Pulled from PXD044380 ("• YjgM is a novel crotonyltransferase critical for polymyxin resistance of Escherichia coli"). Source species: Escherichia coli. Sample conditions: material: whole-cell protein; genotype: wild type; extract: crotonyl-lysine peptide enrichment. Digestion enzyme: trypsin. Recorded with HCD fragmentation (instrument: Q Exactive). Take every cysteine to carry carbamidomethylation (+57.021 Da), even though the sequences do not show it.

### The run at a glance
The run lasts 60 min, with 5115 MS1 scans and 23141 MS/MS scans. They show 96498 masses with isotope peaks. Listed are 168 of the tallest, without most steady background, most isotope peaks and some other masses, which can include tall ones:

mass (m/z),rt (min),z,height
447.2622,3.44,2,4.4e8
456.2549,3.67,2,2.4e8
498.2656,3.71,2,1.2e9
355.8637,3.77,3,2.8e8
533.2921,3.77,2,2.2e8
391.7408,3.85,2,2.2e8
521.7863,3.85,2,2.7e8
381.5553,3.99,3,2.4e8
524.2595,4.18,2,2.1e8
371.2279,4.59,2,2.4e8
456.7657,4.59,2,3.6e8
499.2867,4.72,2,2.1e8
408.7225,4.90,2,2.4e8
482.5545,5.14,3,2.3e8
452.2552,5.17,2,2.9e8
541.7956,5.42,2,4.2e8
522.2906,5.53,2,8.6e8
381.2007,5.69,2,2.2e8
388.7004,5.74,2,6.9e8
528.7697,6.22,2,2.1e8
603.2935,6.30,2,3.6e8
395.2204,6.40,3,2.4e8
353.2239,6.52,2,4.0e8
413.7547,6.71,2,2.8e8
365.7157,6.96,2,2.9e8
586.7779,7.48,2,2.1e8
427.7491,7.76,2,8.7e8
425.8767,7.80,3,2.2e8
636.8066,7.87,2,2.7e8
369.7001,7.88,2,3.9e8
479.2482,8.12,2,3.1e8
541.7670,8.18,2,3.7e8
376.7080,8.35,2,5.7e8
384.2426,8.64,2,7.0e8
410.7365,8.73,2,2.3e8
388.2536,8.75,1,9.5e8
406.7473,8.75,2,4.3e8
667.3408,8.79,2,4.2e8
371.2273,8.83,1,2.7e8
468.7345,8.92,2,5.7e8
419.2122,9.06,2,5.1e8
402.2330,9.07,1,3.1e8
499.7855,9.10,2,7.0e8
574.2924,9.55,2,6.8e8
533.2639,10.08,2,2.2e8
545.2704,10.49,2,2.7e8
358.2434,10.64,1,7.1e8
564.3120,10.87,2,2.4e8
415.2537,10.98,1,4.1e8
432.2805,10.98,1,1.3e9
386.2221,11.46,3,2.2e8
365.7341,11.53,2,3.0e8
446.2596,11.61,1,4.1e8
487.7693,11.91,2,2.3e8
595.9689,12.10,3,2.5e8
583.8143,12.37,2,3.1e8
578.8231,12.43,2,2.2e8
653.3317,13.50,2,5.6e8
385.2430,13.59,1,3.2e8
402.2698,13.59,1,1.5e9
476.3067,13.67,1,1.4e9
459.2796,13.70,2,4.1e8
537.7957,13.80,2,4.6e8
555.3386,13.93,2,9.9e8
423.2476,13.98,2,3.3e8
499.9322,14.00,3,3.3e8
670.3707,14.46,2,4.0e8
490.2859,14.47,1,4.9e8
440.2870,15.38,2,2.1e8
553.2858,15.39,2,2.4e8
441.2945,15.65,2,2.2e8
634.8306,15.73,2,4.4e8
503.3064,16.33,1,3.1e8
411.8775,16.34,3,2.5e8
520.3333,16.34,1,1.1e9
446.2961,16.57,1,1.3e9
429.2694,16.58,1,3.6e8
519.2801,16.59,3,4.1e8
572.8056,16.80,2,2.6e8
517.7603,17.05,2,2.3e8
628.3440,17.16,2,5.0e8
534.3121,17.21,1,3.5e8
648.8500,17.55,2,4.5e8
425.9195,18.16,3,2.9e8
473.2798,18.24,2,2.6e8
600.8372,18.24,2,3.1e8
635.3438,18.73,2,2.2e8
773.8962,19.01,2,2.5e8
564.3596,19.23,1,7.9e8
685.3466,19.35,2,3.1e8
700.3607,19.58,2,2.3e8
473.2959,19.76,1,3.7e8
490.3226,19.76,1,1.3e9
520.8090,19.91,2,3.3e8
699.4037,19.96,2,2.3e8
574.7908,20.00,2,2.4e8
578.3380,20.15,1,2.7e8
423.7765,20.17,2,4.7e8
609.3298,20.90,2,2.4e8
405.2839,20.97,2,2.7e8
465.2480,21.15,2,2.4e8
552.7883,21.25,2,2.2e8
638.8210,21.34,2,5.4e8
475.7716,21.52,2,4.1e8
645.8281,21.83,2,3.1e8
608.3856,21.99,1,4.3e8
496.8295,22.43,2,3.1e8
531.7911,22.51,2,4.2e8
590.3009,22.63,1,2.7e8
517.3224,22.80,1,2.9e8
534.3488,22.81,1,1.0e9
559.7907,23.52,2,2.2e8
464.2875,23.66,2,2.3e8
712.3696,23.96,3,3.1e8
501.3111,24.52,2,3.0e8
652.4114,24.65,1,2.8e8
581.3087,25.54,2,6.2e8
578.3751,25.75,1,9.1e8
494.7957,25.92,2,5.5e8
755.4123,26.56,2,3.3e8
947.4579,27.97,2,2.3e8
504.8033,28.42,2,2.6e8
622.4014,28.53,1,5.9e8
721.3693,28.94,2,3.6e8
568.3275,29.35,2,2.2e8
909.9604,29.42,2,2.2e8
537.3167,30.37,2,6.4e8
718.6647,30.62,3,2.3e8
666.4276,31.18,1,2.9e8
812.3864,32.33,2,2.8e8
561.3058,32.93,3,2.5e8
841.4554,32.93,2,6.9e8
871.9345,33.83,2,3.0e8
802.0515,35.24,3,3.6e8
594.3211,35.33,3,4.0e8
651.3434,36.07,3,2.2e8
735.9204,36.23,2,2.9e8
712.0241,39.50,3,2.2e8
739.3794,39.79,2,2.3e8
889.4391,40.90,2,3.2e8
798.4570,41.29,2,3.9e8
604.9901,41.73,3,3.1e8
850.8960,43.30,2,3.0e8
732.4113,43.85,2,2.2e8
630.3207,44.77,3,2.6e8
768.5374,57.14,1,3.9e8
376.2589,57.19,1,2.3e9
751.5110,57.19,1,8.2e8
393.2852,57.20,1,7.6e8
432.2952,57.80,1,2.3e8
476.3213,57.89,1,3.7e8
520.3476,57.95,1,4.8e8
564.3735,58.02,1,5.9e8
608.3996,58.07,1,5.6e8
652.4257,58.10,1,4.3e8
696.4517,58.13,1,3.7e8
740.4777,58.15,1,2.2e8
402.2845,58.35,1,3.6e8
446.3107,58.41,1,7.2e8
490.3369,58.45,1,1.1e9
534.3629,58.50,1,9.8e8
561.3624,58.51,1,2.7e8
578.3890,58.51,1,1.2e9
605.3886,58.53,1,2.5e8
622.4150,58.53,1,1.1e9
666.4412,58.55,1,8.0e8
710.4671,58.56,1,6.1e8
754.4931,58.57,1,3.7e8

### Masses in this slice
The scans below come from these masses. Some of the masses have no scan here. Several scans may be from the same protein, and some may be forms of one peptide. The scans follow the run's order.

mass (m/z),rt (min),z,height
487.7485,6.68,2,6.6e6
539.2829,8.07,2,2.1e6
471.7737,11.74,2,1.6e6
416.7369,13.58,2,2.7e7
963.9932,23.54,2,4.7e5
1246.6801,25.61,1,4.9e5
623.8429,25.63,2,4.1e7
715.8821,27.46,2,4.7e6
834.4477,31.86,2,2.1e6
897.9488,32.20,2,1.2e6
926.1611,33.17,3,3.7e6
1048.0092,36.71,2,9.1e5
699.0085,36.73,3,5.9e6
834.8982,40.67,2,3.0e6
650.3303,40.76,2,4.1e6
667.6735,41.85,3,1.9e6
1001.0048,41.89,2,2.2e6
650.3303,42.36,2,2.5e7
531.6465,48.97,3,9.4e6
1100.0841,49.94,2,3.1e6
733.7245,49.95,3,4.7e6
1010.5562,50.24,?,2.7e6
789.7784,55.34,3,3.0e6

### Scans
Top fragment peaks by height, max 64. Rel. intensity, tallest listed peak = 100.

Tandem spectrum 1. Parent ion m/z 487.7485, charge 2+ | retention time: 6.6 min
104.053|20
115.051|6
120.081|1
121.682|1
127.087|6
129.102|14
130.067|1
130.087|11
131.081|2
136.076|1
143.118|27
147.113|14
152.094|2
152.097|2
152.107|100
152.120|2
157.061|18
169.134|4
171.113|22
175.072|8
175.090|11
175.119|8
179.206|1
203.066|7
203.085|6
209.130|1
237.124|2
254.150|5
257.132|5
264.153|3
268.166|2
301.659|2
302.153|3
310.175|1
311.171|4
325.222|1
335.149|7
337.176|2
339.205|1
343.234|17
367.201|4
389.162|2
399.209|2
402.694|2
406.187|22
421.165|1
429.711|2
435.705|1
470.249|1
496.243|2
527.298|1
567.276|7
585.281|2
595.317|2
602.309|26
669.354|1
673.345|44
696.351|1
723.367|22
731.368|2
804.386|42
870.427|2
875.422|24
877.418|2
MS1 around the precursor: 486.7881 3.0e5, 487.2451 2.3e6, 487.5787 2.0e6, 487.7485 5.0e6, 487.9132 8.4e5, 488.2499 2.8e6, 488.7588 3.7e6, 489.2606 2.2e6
Annotated peaks: [(104.053, "imm M"), (143.118, "a2"), (171.113, "b2"), (175.090, "int. AM-28"), (175.119, "y1"), (203.085, "int. AM"), (268.166, "int. AK[Crotonyl]"), (301.659, "y4^2"), (302.153, "b3"), (335.149, "y2"), (337.176, "y5^2"), (339.205, "int. AK[Crotonyl]A"), (389.162, "y3-17"), (399.209, "int. MAK[Crotonyl]"), (402.694, "y6^2"), (406.187, "y3"), (585.281, "y4-17"), (602.309, "y4"), (673.345, "y5"), (804.386, "y6"), (875.422, "y7")]
Possible sequences: {"VAMAK[Crotonyl]ACR": 0.90}

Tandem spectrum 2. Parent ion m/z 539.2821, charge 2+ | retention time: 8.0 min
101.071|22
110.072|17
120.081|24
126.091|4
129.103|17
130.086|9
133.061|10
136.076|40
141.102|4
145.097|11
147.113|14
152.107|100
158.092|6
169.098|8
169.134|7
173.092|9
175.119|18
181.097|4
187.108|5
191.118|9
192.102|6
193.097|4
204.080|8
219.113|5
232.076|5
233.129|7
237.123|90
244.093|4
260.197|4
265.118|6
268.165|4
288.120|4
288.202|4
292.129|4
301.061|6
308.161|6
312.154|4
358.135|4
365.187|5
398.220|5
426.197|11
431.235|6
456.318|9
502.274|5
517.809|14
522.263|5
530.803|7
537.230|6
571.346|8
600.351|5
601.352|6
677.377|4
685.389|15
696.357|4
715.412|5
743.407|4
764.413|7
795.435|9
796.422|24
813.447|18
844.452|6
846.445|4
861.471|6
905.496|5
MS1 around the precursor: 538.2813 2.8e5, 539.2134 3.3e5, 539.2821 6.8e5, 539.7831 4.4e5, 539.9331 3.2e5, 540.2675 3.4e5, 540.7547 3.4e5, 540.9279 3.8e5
Annotated peaks: [(101.071, "imm Q"), (129.103, "y1-18"), (130.086, "y1-17"), (136.076, "imm Y"), (147.113, "y1"), (237.123, "a2"), (260.197, "y2"), (265.118, "b2"), (358.135, "int. QND"), (398.220, "y6-18^2"), (426.197, "int. NDK[Crotonyl]"), (456.318, "y3"), (571.346, "y4"), (685.389, "y5"), (795.435, "y6-18"), (796.422, "y6-17"), (813.447, "y6")]
Possible sequences: {"TYQNDK[Crotonyl]LK": 0.90}

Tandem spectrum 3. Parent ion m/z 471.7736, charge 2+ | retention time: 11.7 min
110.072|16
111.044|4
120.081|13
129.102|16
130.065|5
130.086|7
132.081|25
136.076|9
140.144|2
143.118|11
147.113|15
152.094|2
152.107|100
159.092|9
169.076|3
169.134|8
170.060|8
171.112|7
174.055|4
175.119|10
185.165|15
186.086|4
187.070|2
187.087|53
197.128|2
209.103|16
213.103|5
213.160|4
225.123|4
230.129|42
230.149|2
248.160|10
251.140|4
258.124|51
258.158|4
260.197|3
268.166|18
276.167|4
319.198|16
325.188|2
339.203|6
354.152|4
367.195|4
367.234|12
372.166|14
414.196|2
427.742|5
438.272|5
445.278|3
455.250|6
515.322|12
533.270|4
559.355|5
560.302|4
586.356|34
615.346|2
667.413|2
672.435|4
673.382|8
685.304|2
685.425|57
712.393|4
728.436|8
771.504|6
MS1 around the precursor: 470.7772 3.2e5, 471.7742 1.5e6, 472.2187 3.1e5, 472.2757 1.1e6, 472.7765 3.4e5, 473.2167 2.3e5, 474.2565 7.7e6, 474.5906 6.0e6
Annotated peaks: [(129.102, "y1-18"), (130.086, "y1-17"), (147.113, "y1"), (159.092, "imm W"), (230.129, "a2"), (230.149, "y2-18"), (248.160, "y2"), (258.124, "b2"), (319.198, "y3"), (339.203, "int. AK[Crotonyl]A"), (367.234, "int. VAK[Crotonyl]"), (427.742, "y7-17^2"), (438.272, "int. VAK[Crotonyl]A"), (515.322, "y4"), (586.356, "y5"), (667.413, "y6-18"), (685.425, "y6")]
Possible sequences: {"AWVAK[Crotonyl]ATK": 0.99}

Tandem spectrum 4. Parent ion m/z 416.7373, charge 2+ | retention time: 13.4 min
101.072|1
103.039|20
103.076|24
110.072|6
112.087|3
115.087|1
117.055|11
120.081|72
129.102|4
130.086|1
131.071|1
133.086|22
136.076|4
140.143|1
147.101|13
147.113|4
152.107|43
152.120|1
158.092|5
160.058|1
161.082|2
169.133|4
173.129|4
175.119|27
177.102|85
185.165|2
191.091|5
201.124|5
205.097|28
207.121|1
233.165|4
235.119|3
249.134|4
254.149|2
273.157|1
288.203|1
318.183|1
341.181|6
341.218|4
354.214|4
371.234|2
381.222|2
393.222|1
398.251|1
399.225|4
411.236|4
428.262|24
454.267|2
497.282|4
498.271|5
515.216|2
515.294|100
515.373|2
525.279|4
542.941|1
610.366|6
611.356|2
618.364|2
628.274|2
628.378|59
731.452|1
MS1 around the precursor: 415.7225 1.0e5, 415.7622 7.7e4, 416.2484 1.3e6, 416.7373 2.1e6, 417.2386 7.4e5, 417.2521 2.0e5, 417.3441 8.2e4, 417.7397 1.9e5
Annotated peaks: [(112.087, "imm R-17"), (120.081, "imm F"), (158.092, "y1-17"), (173.129, "int. LS-28"), (175.119, "y1"), (177.102, "a2"), (201.124, "int. LS"), (205.097, "b2"), (254.149, "int. GK[Crotonyl]"), (318.183, "b3"), (341.181, "int. SGK[Crotonyl]"), (354.214, "y2-17"), (411.236, "y3-17"), (428.262, "y3"), (454.267, "int. LSGK[Crotonyl]"), (497.282, "y4-18"), (498.271, "y4-17"), (515.294, "y4"), (610.366, "y5-18"), (611.356, "y5-17"), (628.378, "y5")]
Possible sequences: {"GFLSGK[Crotonyl]R": 0.99}

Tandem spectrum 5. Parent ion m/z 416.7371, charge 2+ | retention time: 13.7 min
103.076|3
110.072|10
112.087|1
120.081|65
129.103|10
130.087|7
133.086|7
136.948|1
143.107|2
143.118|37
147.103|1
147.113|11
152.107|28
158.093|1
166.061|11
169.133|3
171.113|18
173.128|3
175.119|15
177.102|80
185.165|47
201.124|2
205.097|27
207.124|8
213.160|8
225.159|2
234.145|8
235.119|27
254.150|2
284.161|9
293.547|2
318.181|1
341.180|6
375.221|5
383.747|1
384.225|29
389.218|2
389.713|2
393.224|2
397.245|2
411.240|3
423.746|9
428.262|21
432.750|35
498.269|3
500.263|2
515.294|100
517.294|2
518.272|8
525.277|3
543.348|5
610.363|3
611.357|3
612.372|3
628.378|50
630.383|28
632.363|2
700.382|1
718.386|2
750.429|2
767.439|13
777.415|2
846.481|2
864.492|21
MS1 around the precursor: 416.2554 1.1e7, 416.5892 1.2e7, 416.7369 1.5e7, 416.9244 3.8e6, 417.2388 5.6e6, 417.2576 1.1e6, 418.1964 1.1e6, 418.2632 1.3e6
The same precursor as scan 4 and at about the same time. The peaks in common include that scan's b2, b3, y1, y3, y4 and y5.
Annotated peaks: [(112.087, "imm R-17"), (120.081, "imm F"), (158.093, "y1-17"), (173.128, "int. LS-28"), (175.119, "y1"), (177.102, "a2"), (201.124, "int. LS"), (205.097, "b2"), (254.150, "int. GK[Crotonyl]"), (318.181, "b3"), (341.180, "int. SGK[Crotonyl]"), (428.262, "y3"), (498.269, "y4-17"), (515.294, "y4"), (610.363, "y5-18"), (611.357, "y5-17"), (628.378, "y5")]
Possible sequences: {"GFLSGK[Crotonyl]R": 0.95}

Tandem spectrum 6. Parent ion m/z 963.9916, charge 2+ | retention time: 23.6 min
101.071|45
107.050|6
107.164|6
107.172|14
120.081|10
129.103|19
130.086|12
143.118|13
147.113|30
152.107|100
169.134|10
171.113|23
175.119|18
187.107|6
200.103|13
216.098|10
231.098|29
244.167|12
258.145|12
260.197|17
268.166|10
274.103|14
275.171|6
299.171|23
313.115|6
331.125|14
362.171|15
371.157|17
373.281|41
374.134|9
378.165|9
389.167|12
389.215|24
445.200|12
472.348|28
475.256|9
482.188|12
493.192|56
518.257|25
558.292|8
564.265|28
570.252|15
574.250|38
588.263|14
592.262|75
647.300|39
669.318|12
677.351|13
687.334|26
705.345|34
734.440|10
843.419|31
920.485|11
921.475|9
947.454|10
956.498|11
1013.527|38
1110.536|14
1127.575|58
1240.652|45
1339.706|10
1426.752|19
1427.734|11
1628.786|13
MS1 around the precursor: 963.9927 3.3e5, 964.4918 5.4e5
Annotated peaks: [(101.071, "imm Q"), (129.103, "y1-18"), (130.086, "y1-17"), (143.118, "a2"), (147.113, "y1"), (171.113, "b2"), (258.145, "y2-17"), (275.171, "y2"), (299.171, "b3"), (313.115, "int. QSD-18"), (331.125, "int. QSD"), (389.167, "int. SDSV"), (389.215, "y3"), (518.257, "y4"), (570.252, "b6-18"), (588.263, "b6"), (647.300, "y5"), (669.318, "b7-18"), (687.334, "b7"), (843.419, "y6"), (956.498, "y7"), (1013.527, "y8"), (1110.536, "y9-17"), (1127.575, "y9"), (1240.652, "y10"), (1426.752, "y12")]
Possible sequences: {"VAQSDSVINGLK[Crotonyl]EENQK": 0.99}

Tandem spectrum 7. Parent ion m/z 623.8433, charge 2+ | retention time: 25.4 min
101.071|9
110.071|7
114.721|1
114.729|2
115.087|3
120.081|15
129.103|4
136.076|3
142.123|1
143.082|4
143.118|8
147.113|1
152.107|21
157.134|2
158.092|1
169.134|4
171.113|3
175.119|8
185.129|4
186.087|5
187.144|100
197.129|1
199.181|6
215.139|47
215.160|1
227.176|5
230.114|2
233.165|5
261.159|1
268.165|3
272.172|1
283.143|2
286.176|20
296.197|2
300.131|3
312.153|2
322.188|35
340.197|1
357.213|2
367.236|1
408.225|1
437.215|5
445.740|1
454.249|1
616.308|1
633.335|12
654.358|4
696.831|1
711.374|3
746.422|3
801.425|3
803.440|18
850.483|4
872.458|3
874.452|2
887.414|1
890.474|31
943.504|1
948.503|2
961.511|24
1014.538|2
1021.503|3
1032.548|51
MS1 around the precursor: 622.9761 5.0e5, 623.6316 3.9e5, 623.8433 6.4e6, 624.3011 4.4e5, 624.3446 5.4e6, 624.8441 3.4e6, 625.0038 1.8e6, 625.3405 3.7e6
Annotated peaks: [(115.087, "int. AA-28"), (120.081, "imm F"), (143.082, "int. AA"), (143.118, "int. GI-28"), (157.134, "int. LA-28"), (158.092, "y1-17"), (171.113, "int. GI"), (175.119, "y1"), (185.129, "int. LA"), (187.144, "a2"), (197.129, "b2-18"), (215.139, "b2"), (230.114, "int. AAS"), (268.165, "b3-18"), (286.176, "b3"), (312.153, "int. K[Crotonyl]D"), (322.188, "y2"), (357.213, "b4"), (367.236, "int. GIK[Crotonyl]"), (437.215, "y3"), (445.740, "y7^2"), (454.249, "b9-18^2"), (616.308, "y4-17"), (633.335, "y4"), (746.422, "y5"), (803.440, "y6"), (872.458, "y7-18"), (890.474, "y7"), (943.504, "y8-18"), (961.511, "y8"), (1014.538, "y9-18"), (1032.548, "y9")]
Possible sequences: {"TLAASGIK[Crotonyl]DFR": 0.99}

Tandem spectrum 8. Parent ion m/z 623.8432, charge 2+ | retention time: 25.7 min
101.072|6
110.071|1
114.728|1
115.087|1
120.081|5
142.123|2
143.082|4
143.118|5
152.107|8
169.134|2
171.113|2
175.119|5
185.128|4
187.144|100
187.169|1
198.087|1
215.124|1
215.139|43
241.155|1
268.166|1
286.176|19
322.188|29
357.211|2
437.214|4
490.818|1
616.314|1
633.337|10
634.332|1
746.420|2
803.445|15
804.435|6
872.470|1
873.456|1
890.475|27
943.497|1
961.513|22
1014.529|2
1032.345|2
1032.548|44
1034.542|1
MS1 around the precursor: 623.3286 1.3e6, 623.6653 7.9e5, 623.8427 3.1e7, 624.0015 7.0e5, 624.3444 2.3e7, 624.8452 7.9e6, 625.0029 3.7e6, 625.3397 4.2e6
The same precursor as scan 7 and at about the same time. Recurring here: that scan's y2, y3, y4, y5, y6, y7, y8 and y9.
Annotated peaks: [(115.087, "int. AA-28"), (120.081, "imm F"), (143.082, "int. AA"), (143.118, "int. GI-28"), (171.113, "int. GI"), (175.119, "y1"), (185.128, "int. LA"), (187.144, "a2"), (215.139, "b2"), (268.166, "b3-18"), (286.176, "b3"), (322.188, "y2"), (357.211, "b4"), (437.214, "y3"), (616.314, "y4-17"), (633.337, "y4"), (746.420, "y5"), (803.445, "y6"), (872.470, "y7-18"), (890.475, "y7"), (943.497, "y8-18"), (961.513, "y8"), (1014.529, "y9-18"), (1032.548, "y9")]
Possible sequences: {"TLAASGIK[Crotonyl]DFR": 0.99}

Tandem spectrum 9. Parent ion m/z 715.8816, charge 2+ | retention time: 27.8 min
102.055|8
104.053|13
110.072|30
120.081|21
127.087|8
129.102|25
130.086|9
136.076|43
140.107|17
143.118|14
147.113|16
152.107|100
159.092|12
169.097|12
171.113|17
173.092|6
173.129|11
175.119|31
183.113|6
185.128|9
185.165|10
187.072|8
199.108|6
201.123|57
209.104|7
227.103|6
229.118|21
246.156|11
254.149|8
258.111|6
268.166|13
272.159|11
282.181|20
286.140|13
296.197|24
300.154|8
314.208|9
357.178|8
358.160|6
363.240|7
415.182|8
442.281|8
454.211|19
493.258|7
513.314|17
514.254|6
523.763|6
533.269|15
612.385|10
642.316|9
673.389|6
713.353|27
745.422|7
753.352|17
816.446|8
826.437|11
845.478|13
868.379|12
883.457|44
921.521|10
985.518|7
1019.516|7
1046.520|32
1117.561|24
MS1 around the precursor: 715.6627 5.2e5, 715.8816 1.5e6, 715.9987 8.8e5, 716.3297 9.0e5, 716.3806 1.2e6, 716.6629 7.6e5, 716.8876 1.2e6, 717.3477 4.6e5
Annotated peaks: [(104.053, "imm M"), (110.072, "imm H"), (136.076, "imm Y"), (173.129, "a2"), (175.119, "y1"), (183.113, "b2-18"), (201.123, "b2"), (254.149, "int. SIA-18"), (272.159, "int. SIA"), (296.197, "b3-18"), (314.208, "b3"), (357.178, "y6^2"), (514.254, "y4"), (523.763, "y9^2"), (642.316, "y5"), (713.353, "y6"), (826.437, "y7"), (883.457, "y8"), (1046.520, "y9"), (1117.561, "y10")]
Possible sequences: {"LSIAYGIAQAMHR": 0.99}

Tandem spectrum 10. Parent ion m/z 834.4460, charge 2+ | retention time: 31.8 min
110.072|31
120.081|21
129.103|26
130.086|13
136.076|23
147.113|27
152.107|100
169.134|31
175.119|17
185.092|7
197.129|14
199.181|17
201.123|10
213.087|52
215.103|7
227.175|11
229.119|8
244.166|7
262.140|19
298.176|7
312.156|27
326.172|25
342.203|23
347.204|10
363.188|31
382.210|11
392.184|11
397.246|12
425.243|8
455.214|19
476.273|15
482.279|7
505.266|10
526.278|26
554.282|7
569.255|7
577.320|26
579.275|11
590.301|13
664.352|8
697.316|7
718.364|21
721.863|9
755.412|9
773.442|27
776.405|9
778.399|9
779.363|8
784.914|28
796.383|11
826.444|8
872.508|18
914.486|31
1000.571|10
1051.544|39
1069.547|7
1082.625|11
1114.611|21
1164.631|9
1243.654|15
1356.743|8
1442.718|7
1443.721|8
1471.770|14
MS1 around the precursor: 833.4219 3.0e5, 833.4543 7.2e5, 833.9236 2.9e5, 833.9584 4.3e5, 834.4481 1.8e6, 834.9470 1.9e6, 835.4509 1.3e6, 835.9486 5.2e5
Annotated peaks: [(129.103, "y1-18"), (130.086, "y1-17"), (147.113, "y1"), (169.134, "a2"), (197.129, "b2"), (262.140, "y2"), (312.156, "b3"), (326.172, "int. PDL"), (363.188, "y3"), (397.246, "a4"), (425.243, "b4"), (455.214, "int. PDLE"), (476.273, "y4"), (554.282, "b5"), (569.255, "int. PDLEN"), (577.320, "y5"), (697.316, "int. PDLENQ"), (773.442, "y6"), (776.405, "y13-17^2"), (779.363, "b7-17"), (784.914, "y13^2"), (796.383, "b7"), (872.508, "y7"), (1000.571, "y8"), (1114.611, "y9"), (1243.654, "y10"), (1356.743, "y11"), (1471.770, "y12")]
Possible sequences: {"VPDLENQVK[Crotonyl]TLTDK": 0.99}

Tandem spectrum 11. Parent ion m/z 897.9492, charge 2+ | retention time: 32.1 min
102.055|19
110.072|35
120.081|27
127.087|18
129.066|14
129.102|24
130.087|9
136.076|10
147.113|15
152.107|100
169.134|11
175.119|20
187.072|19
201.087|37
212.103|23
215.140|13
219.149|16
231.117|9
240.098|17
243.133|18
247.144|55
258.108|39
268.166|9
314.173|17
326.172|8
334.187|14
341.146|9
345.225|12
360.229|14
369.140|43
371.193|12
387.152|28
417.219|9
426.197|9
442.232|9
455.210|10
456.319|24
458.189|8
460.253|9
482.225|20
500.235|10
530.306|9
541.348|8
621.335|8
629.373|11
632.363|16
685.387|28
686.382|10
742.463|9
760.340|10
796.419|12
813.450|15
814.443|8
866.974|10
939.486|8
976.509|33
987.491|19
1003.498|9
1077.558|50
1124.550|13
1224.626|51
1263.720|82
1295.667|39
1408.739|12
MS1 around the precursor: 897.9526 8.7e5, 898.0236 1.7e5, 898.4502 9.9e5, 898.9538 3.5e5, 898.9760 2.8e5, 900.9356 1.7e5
Relative to scan 2, the neutral mass is about 717.33 Da heavier. The peaks in common include scan 2's y1, y3, y5 and y6.
Annotated peaks: [(102.055, "a1"), (120.081, "imm F"), (129.066, "int. GA"), (129.102, "y1-18"), (130.087, "y1-17"), (136.076, "imm Y"), (147.113, "y1"), (187.072, "b2"), (201.087, "int. AE"), (215.140, "int. EL-28"), (240.098, "b3-18"), (243.133, "int. EL"), (258.108, "b3"), (314.173, "int. AEL"), (369.140, "b4-18"), (371.193, "int. GAEL"), (387.152, "b4"), (426.197, "int. NDK[Crotonyl]"), (456.319, "y3"), (482.225, "b5-18"), (500.235, "b5"), (685.387, "y5"), (796.419, "y6-17"), (813.450, "y6"), (976.509, "y7"), (1077.558, "y8"), (1224.626, "y9"), (1295.667, "y10"), (1408.739, "y11")]
Possible sequences: {"EGAELAFTYQNDK[Crotonyl]LK": 0.99}

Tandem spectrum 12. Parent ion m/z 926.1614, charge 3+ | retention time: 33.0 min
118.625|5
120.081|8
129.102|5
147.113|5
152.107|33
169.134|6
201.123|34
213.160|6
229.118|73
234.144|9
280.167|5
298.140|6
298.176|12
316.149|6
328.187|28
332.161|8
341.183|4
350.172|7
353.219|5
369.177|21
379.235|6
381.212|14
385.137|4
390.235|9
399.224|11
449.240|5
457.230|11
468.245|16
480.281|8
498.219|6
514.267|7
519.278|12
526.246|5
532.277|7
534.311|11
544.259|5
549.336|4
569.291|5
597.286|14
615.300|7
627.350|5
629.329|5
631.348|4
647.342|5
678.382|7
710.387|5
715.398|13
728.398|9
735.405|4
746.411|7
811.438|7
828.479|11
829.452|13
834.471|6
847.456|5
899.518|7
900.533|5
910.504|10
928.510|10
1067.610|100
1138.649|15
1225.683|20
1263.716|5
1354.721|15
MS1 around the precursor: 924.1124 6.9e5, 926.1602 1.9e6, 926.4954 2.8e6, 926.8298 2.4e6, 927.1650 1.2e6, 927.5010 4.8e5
Annotated peaks: no ion series assigned
Possible sequences: no peptide assigned

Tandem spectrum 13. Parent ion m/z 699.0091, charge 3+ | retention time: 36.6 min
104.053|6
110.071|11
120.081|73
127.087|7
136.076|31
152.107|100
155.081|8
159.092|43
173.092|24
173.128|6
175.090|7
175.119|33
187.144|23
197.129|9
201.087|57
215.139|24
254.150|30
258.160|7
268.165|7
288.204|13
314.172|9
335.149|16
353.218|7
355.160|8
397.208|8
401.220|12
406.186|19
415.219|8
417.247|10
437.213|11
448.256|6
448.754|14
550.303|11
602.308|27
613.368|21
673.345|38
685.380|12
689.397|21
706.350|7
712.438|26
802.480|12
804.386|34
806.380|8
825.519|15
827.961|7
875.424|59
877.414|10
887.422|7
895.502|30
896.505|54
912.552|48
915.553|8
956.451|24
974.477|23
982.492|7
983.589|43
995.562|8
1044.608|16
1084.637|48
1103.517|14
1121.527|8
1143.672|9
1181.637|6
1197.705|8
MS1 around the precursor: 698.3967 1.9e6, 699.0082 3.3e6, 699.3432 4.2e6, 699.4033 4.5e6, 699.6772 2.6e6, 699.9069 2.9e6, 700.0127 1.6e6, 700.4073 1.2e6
Compared with scan 1, the neutral mass is about 1120.52 Da heavier. The peaks in common include that scan's y1, y2, y3, y4, y5, y6 and y7.
Annotated peaks: [(104.053, "imm M"), (110.071, "imm H"), (120.081, "imm F"), (136.076, "imm Y"), (175.119, "y1"), (335.149, "y2"), (406.186, "y3"), (437.213, "b4"), (550.303, "b5"), (602.308, "y4"), (673.345, "y5"), (706.350, "b7-18"), (804.386, "y6"), (875.424, "y7"), (887.422, "b8"), (956.451, "b9-18"), (1103.517, "b10-18"), (1121.527, "b10")]
Possible sequences: {"IAHDISSYSFVAMAK[Crotonyl]ACR": 0.99}

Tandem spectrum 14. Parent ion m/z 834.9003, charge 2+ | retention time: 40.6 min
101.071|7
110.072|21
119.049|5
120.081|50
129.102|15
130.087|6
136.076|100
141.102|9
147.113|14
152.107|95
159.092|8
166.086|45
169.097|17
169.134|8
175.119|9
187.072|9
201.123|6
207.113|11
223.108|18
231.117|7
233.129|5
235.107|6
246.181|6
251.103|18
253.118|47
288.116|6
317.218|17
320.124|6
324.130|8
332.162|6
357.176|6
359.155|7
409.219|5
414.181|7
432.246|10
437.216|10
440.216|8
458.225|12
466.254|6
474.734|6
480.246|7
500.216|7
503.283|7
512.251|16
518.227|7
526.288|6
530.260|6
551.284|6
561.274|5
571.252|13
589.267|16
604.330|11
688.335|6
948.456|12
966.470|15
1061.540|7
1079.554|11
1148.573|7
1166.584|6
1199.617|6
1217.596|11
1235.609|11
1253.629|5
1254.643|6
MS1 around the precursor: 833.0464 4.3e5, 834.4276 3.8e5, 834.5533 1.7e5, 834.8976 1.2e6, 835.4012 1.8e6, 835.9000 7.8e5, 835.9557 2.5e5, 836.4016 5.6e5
Annotated peaks: [(110.072, "imm H"), (120.081, "imm F"), (136.076, "imm Y"), (166.086, "y1"), (187.072, "b2"), (201.123, "int. IS"), (223.108, "int. SY-28"), (235.107, "y2-18"), (251.103, "int. SY"), (253.118, "y2"), (324.130, "int. AHD"), (437.216, "int. IAHD"), (474.734, "b8-18^2"), (512.251, "b4-18"), (530.260, "b4"), (948.456, "b8-18"), (966.470, "b8"), (1061.540, "b9-18"), (1079.554, "b9"), (1148.573, "b10-18"), (1166.584, "b10"), (1235.609, "b11-18"), (1253.629, "b11"), (1254.643, "b11 isotope")]
Possible sequences: {"EGFK[Crotonyl]IAHDISSYSF": 0.90}

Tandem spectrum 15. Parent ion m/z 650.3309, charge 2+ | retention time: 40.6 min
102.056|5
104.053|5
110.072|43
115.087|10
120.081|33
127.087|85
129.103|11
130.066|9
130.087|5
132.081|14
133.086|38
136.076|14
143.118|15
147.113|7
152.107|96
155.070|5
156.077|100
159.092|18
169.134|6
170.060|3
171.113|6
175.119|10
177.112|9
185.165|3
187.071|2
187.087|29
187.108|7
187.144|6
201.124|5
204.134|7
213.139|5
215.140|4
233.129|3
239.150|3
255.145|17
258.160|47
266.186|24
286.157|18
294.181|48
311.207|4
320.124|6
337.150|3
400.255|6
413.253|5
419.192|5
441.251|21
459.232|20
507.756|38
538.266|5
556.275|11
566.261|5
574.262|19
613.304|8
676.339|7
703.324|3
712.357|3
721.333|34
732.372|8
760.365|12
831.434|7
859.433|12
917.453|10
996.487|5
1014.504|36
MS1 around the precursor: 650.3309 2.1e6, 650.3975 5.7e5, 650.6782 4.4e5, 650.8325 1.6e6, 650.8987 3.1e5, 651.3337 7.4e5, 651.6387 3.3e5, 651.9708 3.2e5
Annotated peaks: [(110.072, "imm H"), (120.081, "imm F"), (156.077, "y1"), (159.092, "imm W"), (255.145, "y2"), (258.160, "a2"), (266.186, "int. PK[Crotonyl]-28"), (286.157, "b2"), (294.181, "int. PK[Crotonyl]"), (320.124, "int. FDG"), (419.192, "int. DGFV"), (441.251, "int. PK[Crotonyl]F"), (459.232, "y4"), (507.756, "y8^2"), (556.275, "int. PK[Crotonyl]FD"), (574.262, "y5"), (703.324, "y6-18"), (721.333, "y6"), (760.365, "int. PK[Crotonyl]FDGF"), (917.453, "y7"), (996.487, "y8-18"), (1014.504, "y8")]
Possible sequences: {"VWPK[Crotonyl]FDGFVH": 0.90}

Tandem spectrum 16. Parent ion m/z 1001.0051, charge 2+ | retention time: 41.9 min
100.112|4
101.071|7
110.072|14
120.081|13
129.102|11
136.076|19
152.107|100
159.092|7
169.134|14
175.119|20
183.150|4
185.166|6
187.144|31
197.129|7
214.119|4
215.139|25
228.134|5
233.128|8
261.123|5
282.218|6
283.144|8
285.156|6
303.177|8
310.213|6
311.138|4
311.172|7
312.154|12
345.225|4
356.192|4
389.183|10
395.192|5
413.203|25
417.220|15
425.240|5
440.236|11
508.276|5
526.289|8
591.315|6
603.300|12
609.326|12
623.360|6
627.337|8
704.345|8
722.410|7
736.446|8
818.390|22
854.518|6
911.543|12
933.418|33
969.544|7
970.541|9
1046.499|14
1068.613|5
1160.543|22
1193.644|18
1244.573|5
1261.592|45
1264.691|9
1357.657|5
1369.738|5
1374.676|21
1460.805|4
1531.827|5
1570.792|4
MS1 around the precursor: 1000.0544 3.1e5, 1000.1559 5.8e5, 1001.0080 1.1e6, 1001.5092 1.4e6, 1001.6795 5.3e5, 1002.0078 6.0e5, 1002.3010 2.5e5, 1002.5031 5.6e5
Annotated peaks: [(101.071, "imm Q"), (159.092, "imm W"), (175.119, "y1"), (187.144, "a2"), (197.129, "b2-18"), (215.139, "b2"), (228.134, "int. NI"), (282.218, "int. K[Crotonyl]L-28"), (303.177, "y2"), (310.213, "int. K[Crotonyl]L"), (312.154, "int. DK[Crotonyl]"), (413.203, "b4-18"), (417.220, "y3"), (425.240, "int. DK[Crotonyl]L"), (526.289, "b9-17^2"), (603.300, "y4"), (609.326, "b5-18"), (627.337, "b5"), (704.345, "y5"), (722.410, "b6-18"), (818.390, "y6"), (933.418, "y7"), (1046.499, "y8"), (1160.543, "y9"), (1244.573, "y10-17"), (1261.592, "y10"), (1357.657, "y11-17"), (1374.676, "y11"), (1570.792, "y12")]
Possible sequences: {"TLTDK[Crotonyl]LTNIDNTWNQR": 0.99}

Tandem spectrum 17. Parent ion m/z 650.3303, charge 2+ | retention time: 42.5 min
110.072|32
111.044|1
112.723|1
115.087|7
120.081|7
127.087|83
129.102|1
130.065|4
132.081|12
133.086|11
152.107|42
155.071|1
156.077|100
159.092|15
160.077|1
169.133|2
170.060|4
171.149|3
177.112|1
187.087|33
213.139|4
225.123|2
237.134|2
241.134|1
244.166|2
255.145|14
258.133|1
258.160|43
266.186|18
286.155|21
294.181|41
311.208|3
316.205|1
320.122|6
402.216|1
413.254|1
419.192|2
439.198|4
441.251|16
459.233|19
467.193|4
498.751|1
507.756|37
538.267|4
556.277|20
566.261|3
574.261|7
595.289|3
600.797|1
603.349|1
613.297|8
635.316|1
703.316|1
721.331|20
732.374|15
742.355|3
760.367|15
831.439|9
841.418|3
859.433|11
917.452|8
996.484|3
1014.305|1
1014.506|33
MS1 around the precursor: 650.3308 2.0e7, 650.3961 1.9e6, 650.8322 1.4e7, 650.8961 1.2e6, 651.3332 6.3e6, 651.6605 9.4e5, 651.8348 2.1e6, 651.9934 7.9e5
Same precursor as scan 15, but 2 min later. The peaks in common include scan 15's y1, y2, y4, y5, y6, y7, y8 and y8^2.
Annotated peaks: [(110.072, "imm H"), (120.081, "imm F"), (156.077, "y1"), (159.092, "imm W"), (237.134, "y2-18"), (255.145, "y2"), (258.160, "a2"), (266.186, "int. PK[Crotonyl]-28"), (286.155, "b2"), (294.181, "int. PK[Crotonyl]"), (320.122, "int. FDG"), (402.216, "y3"), (419.192, "int. DGFV"), (441.251, "int. PK[Crotonyl]F"), (459.233, "y4"), (467.193, "int. FDGF"), (498.751, "y8-18^2"), (507.756, "y8^2"), (556.277, "int. PK[Crotonyl]FD"), (574.261, "y5"), (600.797, "y9^2"), (613.297, "int. PK[Crotonyl]FDG"), (703.316, "y6-18"), (721.331, "y6"), (760.367, "int. PK[Crotonyl]FDGF"), (841.418, "b6"), (917.452, "y7"), (1014.506, "y8")]
Possible sequences: {"VWPK[Crotonyl]FDGFVH": 0.90}

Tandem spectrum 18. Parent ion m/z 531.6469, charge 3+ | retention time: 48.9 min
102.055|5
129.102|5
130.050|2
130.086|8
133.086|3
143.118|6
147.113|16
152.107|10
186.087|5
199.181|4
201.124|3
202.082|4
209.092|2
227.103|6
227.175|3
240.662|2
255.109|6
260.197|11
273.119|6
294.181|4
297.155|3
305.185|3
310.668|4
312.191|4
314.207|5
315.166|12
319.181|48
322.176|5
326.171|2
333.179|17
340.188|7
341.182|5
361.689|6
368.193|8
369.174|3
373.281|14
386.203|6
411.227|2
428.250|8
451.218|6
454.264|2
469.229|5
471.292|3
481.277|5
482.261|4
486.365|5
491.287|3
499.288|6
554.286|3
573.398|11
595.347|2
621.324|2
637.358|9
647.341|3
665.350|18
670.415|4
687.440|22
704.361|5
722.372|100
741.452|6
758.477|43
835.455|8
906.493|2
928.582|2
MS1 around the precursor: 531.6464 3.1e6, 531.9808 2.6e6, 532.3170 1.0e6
Annotated peaks: [(102.055, "a1"), (129.102, "y1-18"), (130.086, "y1-17"), (147.113, "y1"), (260.197, "y2"), (326.171, "int. DLP"), (386.203, "int. TANV"), (637.358, "a6"), (647.341, "b6-18"), (665.350, "b6"), (741.452, "y7-17"), (758.477, "y7"), (835.455, "b8"), (928.582, "y9")]
Possible sequences: {"EDLPPLVALTANVLK": 0.65}

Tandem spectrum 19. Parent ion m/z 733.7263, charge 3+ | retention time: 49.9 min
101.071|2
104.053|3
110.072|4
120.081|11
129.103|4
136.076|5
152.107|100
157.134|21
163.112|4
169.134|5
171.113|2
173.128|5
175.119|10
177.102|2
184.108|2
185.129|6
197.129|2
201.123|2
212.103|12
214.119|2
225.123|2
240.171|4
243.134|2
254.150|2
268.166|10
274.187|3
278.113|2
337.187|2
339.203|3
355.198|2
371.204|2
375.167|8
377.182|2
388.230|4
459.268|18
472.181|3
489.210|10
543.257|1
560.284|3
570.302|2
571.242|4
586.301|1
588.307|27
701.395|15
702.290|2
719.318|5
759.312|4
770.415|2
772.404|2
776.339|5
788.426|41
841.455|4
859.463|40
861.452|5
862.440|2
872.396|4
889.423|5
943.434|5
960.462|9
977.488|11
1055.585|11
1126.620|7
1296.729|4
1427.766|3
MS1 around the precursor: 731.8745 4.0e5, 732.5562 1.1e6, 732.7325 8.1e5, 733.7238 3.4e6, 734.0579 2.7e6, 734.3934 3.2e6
Annotated peaks: [(104.053, "imm M"), (136.076, "imm Y"), (157.134, "a2"), (171.113, "int. GL"), (173.128, "int. SL-28"), (175.119, "y1"), (184.108, "int. PN-28"), (185.129, "b2"), (201.123, "int. SL"), (212.103, "int. PN"), (214.119, "int. NV"), (225.123, "int. LE-18"), (240.171, "int. AK[Crotonyl]-28"), (243.134, "int. LE"), (268.166, "int. AK[Crotonyl]"), (274.187, "y2"), (278.113, "int. NY"), (337.187, "int. K[Crotonyl]AS-18"), (339.203, "int. AK[Crotonyl]A"), (355.198, "int. K[Crotonyl]AS"), (371.204, "y3-17"), (375.167, "int. PNY"), (377.182, "int. YNV"), (388.230, "y3"), (459.268, "y4"), (489.210, "int. PNYN"), (570.302, "y5-18"), (588.307, "y5"), (701.395, "y6"), (719.318, "int. PNYNVM"), (770.415, "y7-18"), (772.404, "b7"), (788.426, "y7"), (841.455, "y8-18"), (859.463, "y8"), (862.440, "b16-17^2"), (943.434, "b9-17"), (960.462, "b9"), (1055.585, "y9"), (1126.620, "y10"), (1296.729, "y12"), (1427.766, "y13")]
Possible sequences: {"AIPNYNVMGLAK[Crotonyl]ASLEANVR": 0.99}

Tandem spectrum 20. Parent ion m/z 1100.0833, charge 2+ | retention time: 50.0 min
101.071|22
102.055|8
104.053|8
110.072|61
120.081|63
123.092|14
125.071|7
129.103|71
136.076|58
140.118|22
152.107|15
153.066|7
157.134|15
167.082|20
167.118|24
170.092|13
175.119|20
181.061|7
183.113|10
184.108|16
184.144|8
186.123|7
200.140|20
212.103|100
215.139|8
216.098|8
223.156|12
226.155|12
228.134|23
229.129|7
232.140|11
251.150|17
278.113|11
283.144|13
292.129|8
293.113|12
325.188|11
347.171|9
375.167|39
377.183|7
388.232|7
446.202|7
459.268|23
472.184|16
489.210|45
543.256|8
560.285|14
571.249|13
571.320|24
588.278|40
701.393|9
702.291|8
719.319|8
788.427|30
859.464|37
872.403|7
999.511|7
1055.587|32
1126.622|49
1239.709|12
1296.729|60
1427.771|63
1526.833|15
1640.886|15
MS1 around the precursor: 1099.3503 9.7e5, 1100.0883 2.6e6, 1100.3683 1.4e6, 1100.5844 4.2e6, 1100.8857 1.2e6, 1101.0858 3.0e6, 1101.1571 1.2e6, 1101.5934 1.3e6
The same neutral mass as scan 19, in a different charge state and at about the same time. The peaks in common include that scan's y4, y6, y7, y8, y9, y10, y12 and y13.
Annotated peaks: [(102.055, "imm E"), (104.053, "imm M"), (136.076, "imm Y"), (157.134, "a2"), (167.118, "b2-18"), (175.119, "y1"), (325.188, "int. IPN"), (375.167, "int. PNY"), (377.183, "int. YNV"), (388.232, "y3"), (459.268, "y4"), (489.210, "int. PNYN"), (588.278, "int. PNYNV"), (701.393, "y6"), (719.319, "int. PNYNVM"), (788.427, "y7"), (859.464, "y8"), (999.511, "y18-17^2"), (1055.587, "y9"), (1126.622, "y10"), (1239.709, "y11"), (1296.729, "y12"), (1427.771, "y13"), (1526.833, "y14"), (1640.886, "y15")]
Possible sequences: {"AIPNYNVMGLAK[Crotonyl]ASLEANVR": 0.99}

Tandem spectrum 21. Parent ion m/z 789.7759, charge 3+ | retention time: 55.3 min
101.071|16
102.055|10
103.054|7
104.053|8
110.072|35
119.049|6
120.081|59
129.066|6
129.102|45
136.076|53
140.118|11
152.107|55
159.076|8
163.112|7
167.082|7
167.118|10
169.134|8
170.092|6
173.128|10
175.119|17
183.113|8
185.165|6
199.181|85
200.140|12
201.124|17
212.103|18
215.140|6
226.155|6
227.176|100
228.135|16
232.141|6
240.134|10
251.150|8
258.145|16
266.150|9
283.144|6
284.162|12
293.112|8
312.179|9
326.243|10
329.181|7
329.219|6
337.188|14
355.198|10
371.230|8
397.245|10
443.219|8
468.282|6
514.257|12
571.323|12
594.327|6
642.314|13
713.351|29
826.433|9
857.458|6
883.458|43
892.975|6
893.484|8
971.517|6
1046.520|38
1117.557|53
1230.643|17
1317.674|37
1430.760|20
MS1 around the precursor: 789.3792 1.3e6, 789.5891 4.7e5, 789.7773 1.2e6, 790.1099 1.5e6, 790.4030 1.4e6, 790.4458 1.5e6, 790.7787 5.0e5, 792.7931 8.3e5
Relative to scan 9, this peptide measures about 936.56 Da heavier. Shared peaks include scan 9's y1, y4, y5, y6, y7, y8, y9 and y10.
Annotated peaks: [(101.071, "imm Q"), (104.053, "imm M"), (110.072, "imm H"), (136.076, "imm Y"), (159.076, "int. TG"), (173.128, "int. VT-28"), (175.119, "y1"), (183.113, "int. VT-18"), (199.181, "a2"), (201.124, "int. VT"), (227.176, "b2"), (228.135, "int. GVA"), (240.134, "int. VTG-18"), (258.145, "int. VTG"), (266.150, "int. SK[Crotonyl]-18"), (284.162, "int. SK[Crotonyl]"), (312.179, "y2"), (326.243, "b3"), (329.181, "int. TGVA"), (337.188, "int. ASK[Crotonyl]-18"), (355.198, "int. ASK[Crotonyl]"), (371.230, "int. LVTG"), (397.245, "int. SK[Crotonyl]L"), (443.219, "y3"), (468.282, "int. ASK[Crotonyl]L"), (514.257, "y4"), (642.314, "y5"), (713.351, "y6"), (826.433, "y7"), (857.458, "y15^2"), (883.458, "y8"), (892.975, "y16^2"), (893.484, "y16^2 isotope"), (1046.520, "y9"), (1117.557, "y10"), (1230.643, "y11"), (1317.674, "y12"), (1430.760, "y13")]
Possible sequences: {"ILVTGVASK[Crotonyl]LSIAYGIAQAMHR": 0.99}

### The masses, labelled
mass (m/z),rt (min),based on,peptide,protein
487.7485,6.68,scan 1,VAMAK[Crotonyl]ACR,fabI
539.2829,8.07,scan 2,TYQNDK[Crotonyl]LK,fabI
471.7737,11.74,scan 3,AWVAK[Crotonyl]ATK,arcB
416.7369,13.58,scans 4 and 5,GFLSGK[Crotonyl]R,fabI
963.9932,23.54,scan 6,VAQSDSVINGLK[Crotonyl]EENQK,ygiM
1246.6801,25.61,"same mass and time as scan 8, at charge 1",TLAASGIK[Crotonyl]DFR,fabI
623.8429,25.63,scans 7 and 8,TLAASGIK[Crotonyl]DFR,fabI
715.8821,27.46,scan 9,LSIAYGIAQAMHR,fabI
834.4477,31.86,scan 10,VPDLENQVK[Crotonyl]TLTDK,ygiM
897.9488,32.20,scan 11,EGAELAFTYQNDK[Crotonyl]LK,fabI
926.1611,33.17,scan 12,unknown,-
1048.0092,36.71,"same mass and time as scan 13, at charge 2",IAHDISSYSFVAMAK[Crotonyl]ACR,fabI
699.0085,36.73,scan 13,IAHDISSYSFVAMAK[Crotonyl]ACR,fabI
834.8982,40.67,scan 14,EGFK[Crotonyl]IAHDISSYSF,fabI
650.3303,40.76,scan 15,VWPK[Crotonyl]FDGFVH,fabI
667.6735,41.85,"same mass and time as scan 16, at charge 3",TLTDK[Crotonyl]LTNIDNTWNQR,ygiM
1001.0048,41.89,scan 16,TLTDK[Crotonyl]LTNIDNTWNQR,ygiM
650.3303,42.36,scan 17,VWPK[Crotonyl]FDGFVH,fabI
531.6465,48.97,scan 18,EDLPPLVALTANVLK (uncertain),"arcB, if the peptide is right"
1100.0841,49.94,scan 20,AIPNYNVMGLAK[Crotonyl]ASLEANVR,fabI
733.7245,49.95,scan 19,AIPNYNVMGLAK[Crotonyl]ASLEANVR,fabI
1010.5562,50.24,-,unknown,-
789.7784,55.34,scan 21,ILVTGVASK[Crotonyl]LSIAYGIAQAMHR,fabI

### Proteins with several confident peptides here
- Scans 1, 2, 4, 5, 7, 8, 9, 11, 13, 14, 15, 17, 19, 20 and 21: 11 peptides of Enoyl-[acyl-carrier-protein] reductase [NADH] FabI (fabI, P0AEK5). These scans cover residues 2-45, 81-90, 111-132, 152-171 and 194-204 of its 262 residues.
- Scans 6, 10 and 16: 3 peptides of Uncharacterized protein YgiM (ygiM, P0ADU0). These scans cover residues 95-119 and 127-143 of its 206 residues.